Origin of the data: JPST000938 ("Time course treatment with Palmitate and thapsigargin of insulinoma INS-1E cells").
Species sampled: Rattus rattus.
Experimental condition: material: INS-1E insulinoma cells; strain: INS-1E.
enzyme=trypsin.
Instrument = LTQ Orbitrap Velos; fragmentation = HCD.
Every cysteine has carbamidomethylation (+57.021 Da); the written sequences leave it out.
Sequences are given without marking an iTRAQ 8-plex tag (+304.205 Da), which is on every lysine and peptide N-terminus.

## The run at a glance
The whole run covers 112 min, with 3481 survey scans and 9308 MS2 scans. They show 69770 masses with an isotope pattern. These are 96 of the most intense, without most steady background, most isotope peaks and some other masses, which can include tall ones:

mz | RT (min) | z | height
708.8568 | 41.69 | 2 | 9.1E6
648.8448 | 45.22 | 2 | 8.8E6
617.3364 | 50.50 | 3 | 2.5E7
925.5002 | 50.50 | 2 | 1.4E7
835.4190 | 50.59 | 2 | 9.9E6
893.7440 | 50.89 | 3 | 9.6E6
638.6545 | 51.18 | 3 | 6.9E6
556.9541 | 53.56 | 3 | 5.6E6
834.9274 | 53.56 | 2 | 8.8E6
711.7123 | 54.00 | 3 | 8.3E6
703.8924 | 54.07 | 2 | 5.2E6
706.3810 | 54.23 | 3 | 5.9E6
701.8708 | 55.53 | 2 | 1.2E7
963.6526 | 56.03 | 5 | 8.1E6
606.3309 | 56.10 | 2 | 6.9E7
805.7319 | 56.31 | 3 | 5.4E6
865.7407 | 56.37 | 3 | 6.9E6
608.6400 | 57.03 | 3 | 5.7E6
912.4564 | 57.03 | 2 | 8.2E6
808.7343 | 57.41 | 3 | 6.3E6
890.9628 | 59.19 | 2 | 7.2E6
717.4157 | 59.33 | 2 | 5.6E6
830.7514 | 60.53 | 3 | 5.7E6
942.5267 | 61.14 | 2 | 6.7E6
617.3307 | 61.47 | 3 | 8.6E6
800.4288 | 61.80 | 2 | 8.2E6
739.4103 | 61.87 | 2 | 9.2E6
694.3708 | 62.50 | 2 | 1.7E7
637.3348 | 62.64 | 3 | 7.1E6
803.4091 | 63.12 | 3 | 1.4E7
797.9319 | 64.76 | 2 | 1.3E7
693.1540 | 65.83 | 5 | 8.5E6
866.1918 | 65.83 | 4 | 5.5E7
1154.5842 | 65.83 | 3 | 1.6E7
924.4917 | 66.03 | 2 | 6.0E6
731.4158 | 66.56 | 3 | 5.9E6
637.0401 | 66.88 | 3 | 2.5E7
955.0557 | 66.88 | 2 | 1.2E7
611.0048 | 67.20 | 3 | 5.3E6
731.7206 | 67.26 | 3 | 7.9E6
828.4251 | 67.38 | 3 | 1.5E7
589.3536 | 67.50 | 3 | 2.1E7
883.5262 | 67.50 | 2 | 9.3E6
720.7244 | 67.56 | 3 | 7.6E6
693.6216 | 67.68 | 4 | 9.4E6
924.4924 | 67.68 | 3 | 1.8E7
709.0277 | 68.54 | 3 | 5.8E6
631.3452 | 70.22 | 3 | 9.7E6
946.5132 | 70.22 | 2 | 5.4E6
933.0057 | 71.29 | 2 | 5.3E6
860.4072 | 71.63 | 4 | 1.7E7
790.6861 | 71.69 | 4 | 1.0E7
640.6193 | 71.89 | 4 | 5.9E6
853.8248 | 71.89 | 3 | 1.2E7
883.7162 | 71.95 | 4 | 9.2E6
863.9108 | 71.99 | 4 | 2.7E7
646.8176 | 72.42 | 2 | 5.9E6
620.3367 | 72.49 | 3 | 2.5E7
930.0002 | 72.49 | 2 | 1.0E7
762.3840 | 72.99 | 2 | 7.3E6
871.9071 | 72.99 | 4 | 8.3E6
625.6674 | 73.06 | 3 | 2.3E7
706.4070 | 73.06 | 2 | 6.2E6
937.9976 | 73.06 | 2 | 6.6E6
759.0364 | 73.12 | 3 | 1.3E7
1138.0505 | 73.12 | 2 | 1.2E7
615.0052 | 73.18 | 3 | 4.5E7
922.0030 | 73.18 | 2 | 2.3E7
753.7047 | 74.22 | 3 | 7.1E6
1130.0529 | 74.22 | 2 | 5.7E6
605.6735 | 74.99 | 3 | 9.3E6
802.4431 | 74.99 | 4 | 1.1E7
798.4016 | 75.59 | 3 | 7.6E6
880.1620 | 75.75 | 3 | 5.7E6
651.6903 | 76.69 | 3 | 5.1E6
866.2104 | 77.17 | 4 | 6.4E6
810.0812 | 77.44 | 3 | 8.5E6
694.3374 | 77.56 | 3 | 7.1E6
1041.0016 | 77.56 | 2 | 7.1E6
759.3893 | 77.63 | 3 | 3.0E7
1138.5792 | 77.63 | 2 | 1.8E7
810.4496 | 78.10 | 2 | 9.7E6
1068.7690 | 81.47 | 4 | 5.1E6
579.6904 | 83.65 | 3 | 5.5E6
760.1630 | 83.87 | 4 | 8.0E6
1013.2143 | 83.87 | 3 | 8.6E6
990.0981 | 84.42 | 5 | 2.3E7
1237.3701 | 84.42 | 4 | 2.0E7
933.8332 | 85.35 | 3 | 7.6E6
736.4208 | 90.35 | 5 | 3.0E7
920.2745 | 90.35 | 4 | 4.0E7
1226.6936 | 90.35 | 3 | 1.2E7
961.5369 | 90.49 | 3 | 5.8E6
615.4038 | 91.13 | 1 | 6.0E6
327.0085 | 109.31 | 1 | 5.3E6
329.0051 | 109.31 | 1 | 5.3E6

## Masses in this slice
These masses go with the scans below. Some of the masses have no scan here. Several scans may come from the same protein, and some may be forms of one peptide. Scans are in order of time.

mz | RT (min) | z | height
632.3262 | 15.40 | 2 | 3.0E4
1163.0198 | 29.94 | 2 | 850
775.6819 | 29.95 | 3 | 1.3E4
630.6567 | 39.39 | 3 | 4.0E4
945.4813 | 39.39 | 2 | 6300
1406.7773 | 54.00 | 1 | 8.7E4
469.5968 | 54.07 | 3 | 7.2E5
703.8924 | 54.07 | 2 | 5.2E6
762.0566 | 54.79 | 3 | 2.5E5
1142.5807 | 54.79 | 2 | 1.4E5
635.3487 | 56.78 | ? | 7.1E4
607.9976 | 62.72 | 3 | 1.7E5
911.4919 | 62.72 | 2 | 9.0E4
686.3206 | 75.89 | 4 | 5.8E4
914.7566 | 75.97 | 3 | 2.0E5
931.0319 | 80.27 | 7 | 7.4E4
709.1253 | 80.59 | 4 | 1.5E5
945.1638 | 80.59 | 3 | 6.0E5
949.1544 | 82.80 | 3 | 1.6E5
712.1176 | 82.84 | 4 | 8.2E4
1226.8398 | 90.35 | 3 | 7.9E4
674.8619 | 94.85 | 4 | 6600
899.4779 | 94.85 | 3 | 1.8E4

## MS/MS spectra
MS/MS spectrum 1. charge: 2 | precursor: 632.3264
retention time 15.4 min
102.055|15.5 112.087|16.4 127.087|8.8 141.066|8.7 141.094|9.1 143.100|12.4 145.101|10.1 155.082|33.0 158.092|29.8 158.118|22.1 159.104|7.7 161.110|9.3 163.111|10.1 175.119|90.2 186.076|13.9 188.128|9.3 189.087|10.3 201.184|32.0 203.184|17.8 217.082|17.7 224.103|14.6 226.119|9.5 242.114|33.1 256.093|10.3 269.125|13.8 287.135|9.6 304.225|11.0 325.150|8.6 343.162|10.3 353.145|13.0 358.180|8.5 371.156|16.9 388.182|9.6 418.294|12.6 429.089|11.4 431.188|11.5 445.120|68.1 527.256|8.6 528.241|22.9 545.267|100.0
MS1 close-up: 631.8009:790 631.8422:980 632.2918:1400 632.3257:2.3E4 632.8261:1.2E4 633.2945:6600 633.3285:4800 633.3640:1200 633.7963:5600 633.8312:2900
Candidate: LGEDPGSER, 90%
Source protein: Adaptor related protein complex 5 subunit zeta 1 (AABR07035428.2, A0ABK0LWU2, Rattus norvegicus)
Annotation: y(5) (545.267); y(1) (175.119); internal PGS (242.114); y(1)-NH3 (158.092); y(5)-NH3 (528.241); internal PGSE (371.156); immonium R-NH3 (112.087); immonium E (102.055); internal PGS-H2O (224.103); b(1) (418.294); y(4)-NH3 (431.188); y(2)-NH3 (287.135); y(5)-H2O (527.256)

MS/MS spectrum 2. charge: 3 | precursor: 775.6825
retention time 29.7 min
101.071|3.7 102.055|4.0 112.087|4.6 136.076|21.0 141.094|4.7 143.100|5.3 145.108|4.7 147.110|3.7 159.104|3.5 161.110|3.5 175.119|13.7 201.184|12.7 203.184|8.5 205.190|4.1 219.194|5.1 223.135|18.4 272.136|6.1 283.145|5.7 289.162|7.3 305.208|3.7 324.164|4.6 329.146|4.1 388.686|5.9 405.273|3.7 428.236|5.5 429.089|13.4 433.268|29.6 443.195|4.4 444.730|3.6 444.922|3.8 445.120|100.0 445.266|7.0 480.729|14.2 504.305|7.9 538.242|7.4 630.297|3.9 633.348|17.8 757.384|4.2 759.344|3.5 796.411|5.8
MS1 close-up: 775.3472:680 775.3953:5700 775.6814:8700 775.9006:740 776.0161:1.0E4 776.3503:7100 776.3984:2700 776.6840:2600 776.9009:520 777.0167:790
Candidate: QAEYFQDDM[Oxidation]TESDRNR, 99%
Source protein: DDB1- and CUL4-associated factor 11 (Dcaf11, Q5M9G8, Rattus norvegicus)
Annotation: b(1) (433.268); immonium Y (136.076); y(3)++ (223.135); b(3) (633.348); y(1) (175.119); b(2) (504.305); y(2) (289.162); y(3) (445.266); y(2)-NH3 (272.136); y(6)++ (388.686); b(4) (796.411); y(3)-NH3 (428.236); immonium R-NH3 (112.087); y(5)++ (324.164); immonium E (102.055); y(5)-NH3 (630.297); immonium Q (101.071); a(1) (405.273); cleaved tag (305.208); y(6)-NH3 (759.344)

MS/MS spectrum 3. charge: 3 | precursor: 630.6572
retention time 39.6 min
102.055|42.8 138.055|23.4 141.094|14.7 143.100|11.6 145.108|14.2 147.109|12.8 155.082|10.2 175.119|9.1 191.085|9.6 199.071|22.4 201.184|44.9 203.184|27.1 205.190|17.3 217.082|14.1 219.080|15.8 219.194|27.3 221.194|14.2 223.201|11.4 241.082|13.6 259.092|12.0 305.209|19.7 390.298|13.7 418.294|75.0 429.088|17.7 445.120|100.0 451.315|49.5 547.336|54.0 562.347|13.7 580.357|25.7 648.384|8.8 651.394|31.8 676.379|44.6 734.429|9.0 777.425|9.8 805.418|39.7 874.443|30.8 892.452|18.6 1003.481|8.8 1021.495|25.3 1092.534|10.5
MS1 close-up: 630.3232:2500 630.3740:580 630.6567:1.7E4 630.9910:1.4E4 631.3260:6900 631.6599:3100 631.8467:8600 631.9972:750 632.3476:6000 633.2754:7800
Candidate: IEEESEAM[Oxidation]AEK, 99%
Source protein: Vacuolar protein sorting 37C (Yeast) (Predicted) (Vps37c, M0R461, Rattus norvegicus)
Annotation: b(1) (418.294); b(2) (547.336); y(1) (451.315); b(3) (676.379); immonium E (102.055); b(4) (805.418); y(3) (651.394); b(5)-H2O (874.443); y(2) (580.357); b(6) (1021.495); internal ES-H2O (199.071); cleaved tag (305.209); b(5) (892.452); internal AM[Oxidation] (219.080); internal ES (217.082); y(2)-H2O (562.347); a(1) (390.298); internal EE-H2O (241.082); internal EE (259.092); b(7) (1092.534); a(4) (777.425); internal AM[Oxidation]-CO (191.085); y(4)-CH4SO (734.429); b(6)-H2O (1003.481); a(3) (648.384)

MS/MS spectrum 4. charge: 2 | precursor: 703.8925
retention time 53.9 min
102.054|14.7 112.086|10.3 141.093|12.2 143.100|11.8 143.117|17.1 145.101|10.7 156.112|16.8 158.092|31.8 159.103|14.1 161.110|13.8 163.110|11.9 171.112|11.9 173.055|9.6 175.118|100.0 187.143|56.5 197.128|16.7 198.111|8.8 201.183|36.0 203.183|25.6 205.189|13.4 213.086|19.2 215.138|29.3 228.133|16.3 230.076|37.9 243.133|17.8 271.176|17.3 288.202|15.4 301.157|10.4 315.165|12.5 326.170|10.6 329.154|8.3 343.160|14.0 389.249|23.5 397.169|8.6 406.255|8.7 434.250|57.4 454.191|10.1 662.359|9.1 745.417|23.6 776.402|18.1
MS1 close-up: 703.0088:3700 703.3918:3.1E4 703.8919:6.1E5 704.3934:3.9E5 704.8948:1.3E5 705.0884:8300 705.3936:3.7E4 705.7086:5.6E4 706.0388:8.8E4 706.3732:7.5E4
Candidate: EIDGGLETIR, 99%
Source protein: Electron transfer flavoprotein subunit beta (Etfb, Q68FU3, Rattus norvegicus)
Annotation: y(1) (175.118); b(1) (434.250); internal DGG (230.076); y(1)-NH3 (158.092); y(7) (745.417); y(3) (389.249); b(5) (776.402); y(2)-NH3 (271.176); internal GGL (228.133); y(2) (288.202); immonium E (102.054); internal IDGG (343.160); immonium R-NH3 (112.086); b(3) (662.359); a(1) (406.255)

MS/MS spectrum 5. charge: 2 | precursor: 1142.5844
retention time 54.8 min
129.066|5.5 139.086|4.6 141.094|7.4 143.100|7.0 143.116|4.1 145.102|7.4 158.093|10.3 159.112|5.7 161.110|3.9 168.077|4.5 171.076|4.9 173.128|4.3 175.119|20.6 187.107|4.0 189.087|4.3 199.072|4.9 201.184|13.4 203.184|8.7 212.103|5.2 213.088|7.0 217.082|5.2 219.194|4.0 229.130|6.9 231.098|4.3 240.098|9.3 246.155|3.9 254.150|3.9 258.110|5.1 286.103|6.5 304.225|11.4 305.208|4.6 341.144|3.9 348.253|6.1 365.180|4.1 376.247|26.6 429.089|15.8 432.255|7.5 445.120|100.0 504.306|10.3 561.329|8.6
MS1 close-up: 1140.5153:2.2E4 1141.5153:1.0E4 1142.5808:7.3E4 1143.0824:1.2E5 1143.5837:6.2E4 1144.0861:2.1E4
Candidate: AQGLTEQTSDTSSLESVAR, 90%
Source protein: Nuclear transcription factor, X-box binding 1 (Nfx1, A0ABK0M1C8, Rattus norvegicus)
Annotation: b(1) (376.247); y(1) (175.119); b(2) (504.306); y(1)-NH3 (158.093); b(3) (561.329); y(4) (432.255); y(2)-NH3 (229.130); a(1) (348.253); cleaved tag (305.208); y(2) (246.155)

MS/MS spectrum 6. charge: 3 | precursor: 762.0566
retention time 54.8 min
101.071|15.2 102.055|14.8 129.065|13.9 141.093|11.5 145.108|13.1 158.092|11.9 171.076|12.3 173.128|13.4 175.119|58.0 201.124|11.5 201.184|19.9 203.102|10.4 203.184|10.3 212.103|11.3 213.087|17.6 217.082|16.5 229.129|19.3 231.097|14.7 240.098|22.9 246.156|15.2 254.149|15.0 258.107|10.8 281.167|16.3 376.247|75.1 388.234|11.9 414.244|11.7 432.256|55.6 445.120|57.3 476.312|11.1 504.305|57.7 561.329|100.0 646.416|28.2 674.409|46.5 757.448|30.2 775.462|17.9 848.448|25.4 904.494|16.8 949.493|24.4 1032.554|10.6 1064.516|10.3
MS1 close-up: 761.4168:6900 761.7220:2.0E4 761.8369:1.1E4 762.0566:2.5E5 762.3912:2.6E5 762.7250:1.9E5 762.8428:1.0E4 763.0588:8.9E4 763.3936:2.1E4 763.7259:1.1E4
The same neutral mass as scan 5, in a different charge state and at about the same time. Shared peaks include that scan's b(1), b(2), b(3), y(1), y(2) and y(4).
Candidate: AQGLTEQTSDTSSLESVAR, 99%
Source protein: Nuclear transcription factor, X-box binding 1 (Nfx1, A0ABK0M1C8, Rattus norvegicus)
Annotation: b(3) (561.329); b(1) (376.247); y(1) (175.119); b(2) (504.305); y(4) (432.256); b(4) (674.409); b(5)-H2O (757.448); a(4) (646.416); y(8) (848.448); y(9) (949.493); internal EQ-H2O (240.098); y(2)-NH3 (229.129); b(5) (775.462); internal TE-H2O (213.087); b(6) (904.494); internal DT (217.082); y(2) (246.156); immonium Q (101.071); immonium E (102.055); internal TE (231.097); internal SL-CO (173.128); y(1)-NH3 (158.092); y(4)-H2O (414.244); internal SL (201.124); a(2) (476.312); internal EQ (258.107); b(7) (1032.554); internal TE-CO (203.102); y(10) (1064.516)

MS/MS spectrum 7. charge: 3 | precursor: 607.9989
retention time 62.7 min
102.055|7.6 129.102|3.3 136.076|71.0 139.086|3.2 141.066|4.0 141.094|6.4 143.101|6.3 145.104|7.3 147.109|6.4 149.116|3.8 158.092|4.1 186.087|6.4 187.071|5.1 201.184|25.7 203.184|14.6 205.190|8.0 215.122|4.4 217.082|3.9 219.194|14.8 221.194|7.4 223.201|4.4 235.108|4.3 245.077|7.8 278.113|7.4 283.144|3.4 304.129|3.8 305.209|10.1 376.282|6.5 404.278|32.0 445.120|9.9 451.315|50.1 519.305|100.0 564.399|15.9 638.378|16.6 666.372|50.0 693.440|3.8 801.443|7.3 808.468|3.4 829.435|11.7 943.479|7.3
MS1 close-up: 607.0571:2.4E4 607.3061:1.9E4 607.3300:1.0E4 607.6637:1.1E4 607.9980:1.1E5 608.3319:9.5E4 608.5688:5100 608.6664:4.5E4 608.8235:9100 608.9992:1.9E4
Candidate: VDFYNADELK, 99%
Source protein: LARGE xylosyl- and glucuronyltransferase 1 (Large1, A0A0G2K618, Rattus norvegicus)
Annotation: b(2) (519.305); immonium Y (136.076); y(1) (451.315); b(3) (666.372); b(1) (404.278); a(3) (638.378); y(2) (564.399); b(4) (829.435); cleaved tag (305.209); internal DE (245.077); immonium E (102.055); internal YN (278.113); b(5) (943.479); a(4) (801.443); a(1) (376.282); internal NA (186.087); internal AD (187.071); internal NA-CO (158.092); internal DE-CO (217.082); y(3) (693.440); y(4) (808.468)

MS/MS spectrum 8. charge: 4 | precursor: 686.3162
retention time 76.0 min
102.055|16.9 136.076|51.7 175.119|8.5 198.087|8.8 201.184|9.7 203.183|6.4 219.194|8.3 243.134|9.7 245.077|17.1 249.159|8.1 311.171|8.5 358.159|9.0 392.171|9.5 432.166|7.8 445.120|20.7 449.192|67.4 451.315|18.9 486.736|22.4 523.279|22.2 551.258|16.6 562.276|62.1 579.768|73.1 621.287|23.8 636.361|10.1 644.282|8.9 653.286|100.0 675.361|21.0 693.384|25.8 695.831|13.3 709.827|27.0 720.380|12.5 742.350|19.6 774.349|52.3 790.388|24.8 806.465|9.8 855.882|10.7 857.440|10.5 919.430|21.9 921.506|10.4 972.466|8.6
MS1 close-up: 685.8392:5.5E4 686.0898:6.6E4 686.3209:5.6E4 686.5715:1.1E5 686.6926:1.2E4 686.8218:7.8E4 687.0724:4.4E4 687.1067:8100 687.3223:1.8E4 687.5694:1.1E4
Candidate: GQTEHDEGM[Oxidation]LEYLEDIIGCGR, 90%
Source protein: Structural maintenance of chromosomes protein (Smc4, A0A8I5ZMN6, Rattus norvegicus)
Annotation: b(9)++ (653.286); b(8)++ (579.768); y(4) (449.192); y(5) (562.276); b(11)++ (774.349); immonium Y (136.076); b(10)++ (709.827); y(7) (790.388); b(6)++ (486.736); y(8) (919.430); y(6) (675.361); internal DE (245.077); immonium E (102.055); b(7)++ (551.258); b(4) (720.380); b(12)++ (855.882); b(5) (857.440); internal LE (243.134); y(3) (392.171); internal LED (358.159); b(9)-H2O++ (644.282); b(6) (972.466); y(1) (175.119); y(4)-NH3 (432.166)

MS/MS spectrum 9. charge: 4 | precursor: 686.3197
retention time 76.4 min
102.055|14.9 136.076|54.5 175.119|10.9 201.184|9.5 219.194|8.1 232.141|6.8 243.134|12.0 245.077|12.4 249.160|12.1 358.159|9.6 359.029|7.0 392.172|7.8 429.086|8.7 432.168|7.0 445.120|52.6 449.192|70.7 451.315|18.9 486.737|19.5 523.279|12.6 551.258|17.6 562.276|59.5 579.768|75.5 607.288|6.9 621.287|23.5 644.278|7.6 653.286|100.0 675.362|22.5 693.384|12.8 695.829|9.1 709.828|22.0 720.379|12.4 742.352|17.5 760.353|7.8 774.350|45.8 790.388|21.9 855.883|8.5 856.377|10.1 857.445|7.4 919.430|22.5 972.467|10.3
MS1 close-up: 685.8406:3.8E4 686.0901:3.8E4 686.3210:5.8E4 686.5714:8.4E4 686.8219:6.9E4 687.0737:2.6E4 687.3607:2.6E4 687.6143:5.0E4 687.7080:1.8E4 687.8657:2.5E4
The same precursor as scan 8 and at about the same time. Shared peaks include that scan's b(12)++, y(1), y(3), y(4), y(5), y(6), y(7) and y(8).
Candidate: GQTEHDEGM[Oxidation]LEYLEDIIGCGR, 99%
Source protein: Structural maintenance of chromosomes protein (Smc4, A0A8I5ZMN6, Rattus norvegicus)
Annotation: b(9)++ (653.286); b(8)++ (579.768); y(4) (449.192); y(5) (562.276); immonium Y (136.076); b(11)++ (774.350); y(8) (919.430); y(6) (675.362); b(10)++ (709.828); y(7) (790.388); b(6)++ (486.737); b(7)++ (551.258); immonium E (102.055); internal DE (245.077); b(4) (720.379); internal LE (243.134); y(1) (175.119); b(6) (972.467); b(12)++ M+1 (856.377); internal LED (358.159); b(12)++ (855.883); y(3) (392.172); b(9)-H2O++ (644.278); b(5) (857.445); y(4)-NH3 (432.168); y(2) (232.141)

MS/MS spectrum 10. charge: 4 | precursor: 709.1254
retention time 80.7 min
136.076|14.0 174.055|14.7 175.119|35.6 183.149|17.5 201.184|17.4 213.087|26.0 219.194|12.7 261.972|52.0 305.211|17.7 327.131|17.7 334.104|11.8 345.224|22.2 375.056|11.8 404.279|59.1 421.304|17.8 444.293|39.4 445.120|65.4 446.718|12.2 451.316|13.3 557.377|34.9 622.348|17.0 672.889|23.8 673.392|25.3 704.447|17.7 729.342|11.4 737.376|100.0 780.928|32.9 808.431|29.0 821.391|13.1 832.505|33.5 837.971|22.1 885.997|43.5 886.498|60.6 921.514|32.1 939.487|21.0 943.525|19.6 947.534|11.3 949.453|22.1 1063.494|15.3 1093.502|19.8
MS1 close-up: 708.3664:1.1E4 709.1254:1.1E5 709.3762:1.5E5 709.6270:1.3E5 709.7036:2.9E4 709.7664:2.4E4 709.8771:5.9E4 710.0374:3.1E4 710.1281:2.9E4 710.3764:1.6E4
Candidate: VW[Dioxidation]DPDNPLTDRQIDQFLVVAR, 90%
Source protein: Metastasis-associated gene family, member 2 (Mta2, B2GV01, Rattus norvegicus)
Annotation: b(3) (737.376); y(15)++ M+1 (886.498); b(1) (404.279); y(15)++ (885.997); y(4) (444.293); y(1) (175.119); y(5) (557.377); y(7) (832.505); y(13)++ (780.928); internal DP (213.087); y(11)++ M+1 (673.392); y(11)++ (672.889); y(3) (345.224); b(5) (949.453); cleaved tag (305.211); internal PDN (327.131); y(6) (704.447); b(2) (622.348); b(6) (1063.494); internal W[Dioxidation]D (334.104); y(8) (947.534)

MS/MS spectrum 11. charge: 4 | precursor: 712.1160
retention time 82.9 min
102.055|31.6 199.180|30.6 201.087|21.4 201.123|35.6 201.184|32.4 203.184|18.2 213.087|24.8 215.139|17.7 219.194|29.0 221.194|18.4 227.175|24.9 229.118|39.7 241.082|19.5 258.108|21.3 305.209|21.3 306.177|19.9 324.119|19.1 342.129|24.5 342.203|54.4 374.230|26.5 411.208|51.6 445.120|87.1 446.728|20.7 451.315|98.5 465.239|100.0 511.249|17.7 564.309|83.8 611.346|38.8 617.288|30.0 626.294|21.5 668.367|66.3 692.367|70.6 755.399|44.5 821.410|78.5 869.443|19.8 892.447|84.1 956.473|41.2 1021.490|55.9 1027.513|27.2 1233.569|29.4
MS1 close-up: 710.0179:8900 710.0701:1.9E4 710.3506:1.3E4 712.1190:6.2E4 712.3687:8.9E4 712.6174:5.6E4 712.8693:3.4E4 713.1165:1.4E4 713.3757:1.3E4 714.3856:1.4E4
Candidate: CVQEAEETLLIDIASNSGCK, 99%
Source protein: Inositol polyphosphate 5-phosphatase OCRL (Ocrl, D3ZGS3, Rattus norvegicus)
Annotation: b(1) (465.239); y(1) (451.315); b(5) (892.447); b(2) (564.309); b(4) (821.410); b(3) (692.367); y(3) (668.367); b(6) (1021.490); internal LID (342.203); y(4) (755.399); y(6) (956.473); internal ID (229.118); y(2) (611.346); internal ID-CO (201.123); immonium E (102.055); internal LL-CO (199.180); b(8)-H2O (1233.569); y(7) (1027.513); internal LL (227.175); internal EA (201.087); cleaved tag (305.209); internal QE (258.108); y(2)++ (306.177); y(5) (869.443); internal TL (215.139)

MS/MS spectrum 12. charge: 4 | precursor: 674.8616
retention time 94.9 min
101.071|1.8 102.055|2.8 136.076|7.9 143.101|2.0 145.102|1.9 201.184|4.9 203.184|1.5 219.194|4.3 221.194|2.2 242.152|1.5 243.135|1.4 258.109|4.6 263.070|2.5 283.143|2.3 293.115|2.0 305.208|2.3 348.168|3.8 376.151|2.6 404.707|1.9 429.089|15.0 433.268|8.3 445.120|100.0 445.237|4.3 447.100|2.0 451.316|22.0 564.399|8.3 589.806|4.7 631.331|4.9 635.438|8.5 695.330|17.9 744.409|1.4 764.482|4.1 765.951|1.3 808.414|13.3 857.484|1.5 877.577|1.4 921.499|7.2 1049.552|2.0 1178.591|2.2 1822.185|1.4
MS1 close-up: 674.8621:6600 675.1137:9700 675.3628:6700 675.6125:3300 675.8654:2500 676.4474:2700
Candidate: QM[Oxidation]DLLQEFYETTLEALK, 99%
Source protein: COP9 signalosome complex subunit 2 (Cops2, P61203, Rattus norvegicus)
Annotation: y(1) (451.316); b(3) (695.330); b(4) (808.414); y(3) (635.438); b(1) (433.268); y(2) (564.399); immonium Y (136.076); b(5) (921.499); b(3)-CH4SO (631.331); y(4) (764.482); immonium E (102.055); internal M[Oxidation]DL (376.151); cleaved tag (305.208); b(7) (1178.591); b(6) (1049.552); immonium Q (101.071); b(4)-CH4SO (744.409)

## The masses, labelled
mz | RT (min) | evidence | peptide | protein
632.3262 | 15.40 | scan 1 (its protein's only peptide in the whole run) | LGEDPGSER | Adaptor related protein complex 5 subunit zeta 1 (A0ABK0LWU2) (rests on one peptide)
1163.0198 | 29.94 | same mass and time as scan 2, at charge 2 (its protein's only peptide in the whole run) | QAEYFQDDM[Oxidation]TESDRNR | Dcaf11 (rests on one peptide)
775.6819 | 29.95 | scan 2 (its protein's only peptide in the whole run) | QAEYFQDDM[Oxidation]TESDRNR | Dcaf11 (rests on one peptide)
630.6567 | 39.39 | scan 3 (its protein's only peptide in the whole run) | IEEESEAM[Oxidation]AEK | Vps37c (rests on one peptide)
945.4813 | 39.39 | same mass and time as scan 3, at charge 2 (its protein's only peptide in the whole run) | IEEESEAM[Oxidation]AEK | Vps37c (rests on one peptide)
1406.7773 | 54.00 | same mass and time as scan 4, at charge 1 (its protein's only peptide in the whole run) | EIDGGLETIR | Etfb (rests on one peptide)
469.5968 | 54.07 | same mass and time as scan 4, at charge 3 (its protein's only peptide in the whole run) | EIDGGLETIR | Etfb (rests on one peptide)
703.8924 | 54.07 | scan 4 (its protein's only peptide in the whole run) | EIDGGLETIR | Etfb (rests on one peptide)
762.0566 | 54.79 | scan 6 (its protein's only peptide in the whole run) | AQGLTEQTSDTSSLESVAR | Nfx1 (rests on one peptide)
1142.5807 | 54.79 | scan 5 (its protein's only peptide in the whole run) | AQGLTEQTSDTSSLESVAR | Nfx1 (rests on one peptide)
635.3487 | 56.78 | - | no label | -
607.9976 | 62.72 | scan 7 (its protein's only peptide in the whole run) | VDFYNADELK | Large1 (rests on one peptide)
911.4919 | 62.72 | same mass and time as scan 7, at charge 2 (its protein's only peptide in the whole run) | VDFYNADELK | Large1 (rests on one peptide)
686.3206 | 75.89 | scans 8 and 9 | GQTEHDEGM[Oxidation]LEYLEDIIGCGR | Smc4
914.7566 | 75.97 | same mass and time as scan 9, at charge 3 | GQTEHDEGM[Oxidation]LEYLEDIIGCGR | Smc4
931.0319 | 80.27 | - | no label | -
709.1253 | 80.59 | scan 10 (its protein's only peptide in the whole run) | VW[Dioxidation]DPDNPLTDRQIDQFLVVAR | Mta2 (rests on one peptide)
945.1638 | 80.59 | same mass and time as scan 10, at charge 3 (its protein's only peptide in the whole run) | VW[Dioxidation]DPDNPLTDRQIDQFLVVAR | Mta2 (rests on one peptide)
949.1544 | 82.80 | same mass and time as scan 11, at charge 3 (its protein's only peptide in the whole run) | CVQEAEETLLIDIASNSGCK | Ocrl (rests on one peptide)
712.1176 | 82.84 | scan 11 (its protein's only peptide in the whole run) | CVQEAEETLLIDIASNSGCK | Ocrl (rests on one peptide)
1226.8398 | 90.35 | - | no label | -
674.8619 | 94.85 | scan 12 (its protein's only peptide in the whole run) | QM[Oxidation]DLLQEFYETTLEALK | Cops2 (rests on one peptide)
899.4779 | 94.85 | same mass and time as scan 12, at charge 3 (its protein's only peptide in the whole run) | QM[Oxidation]DLLQEFYETTLEALK | Cops2 (rests on one peptide)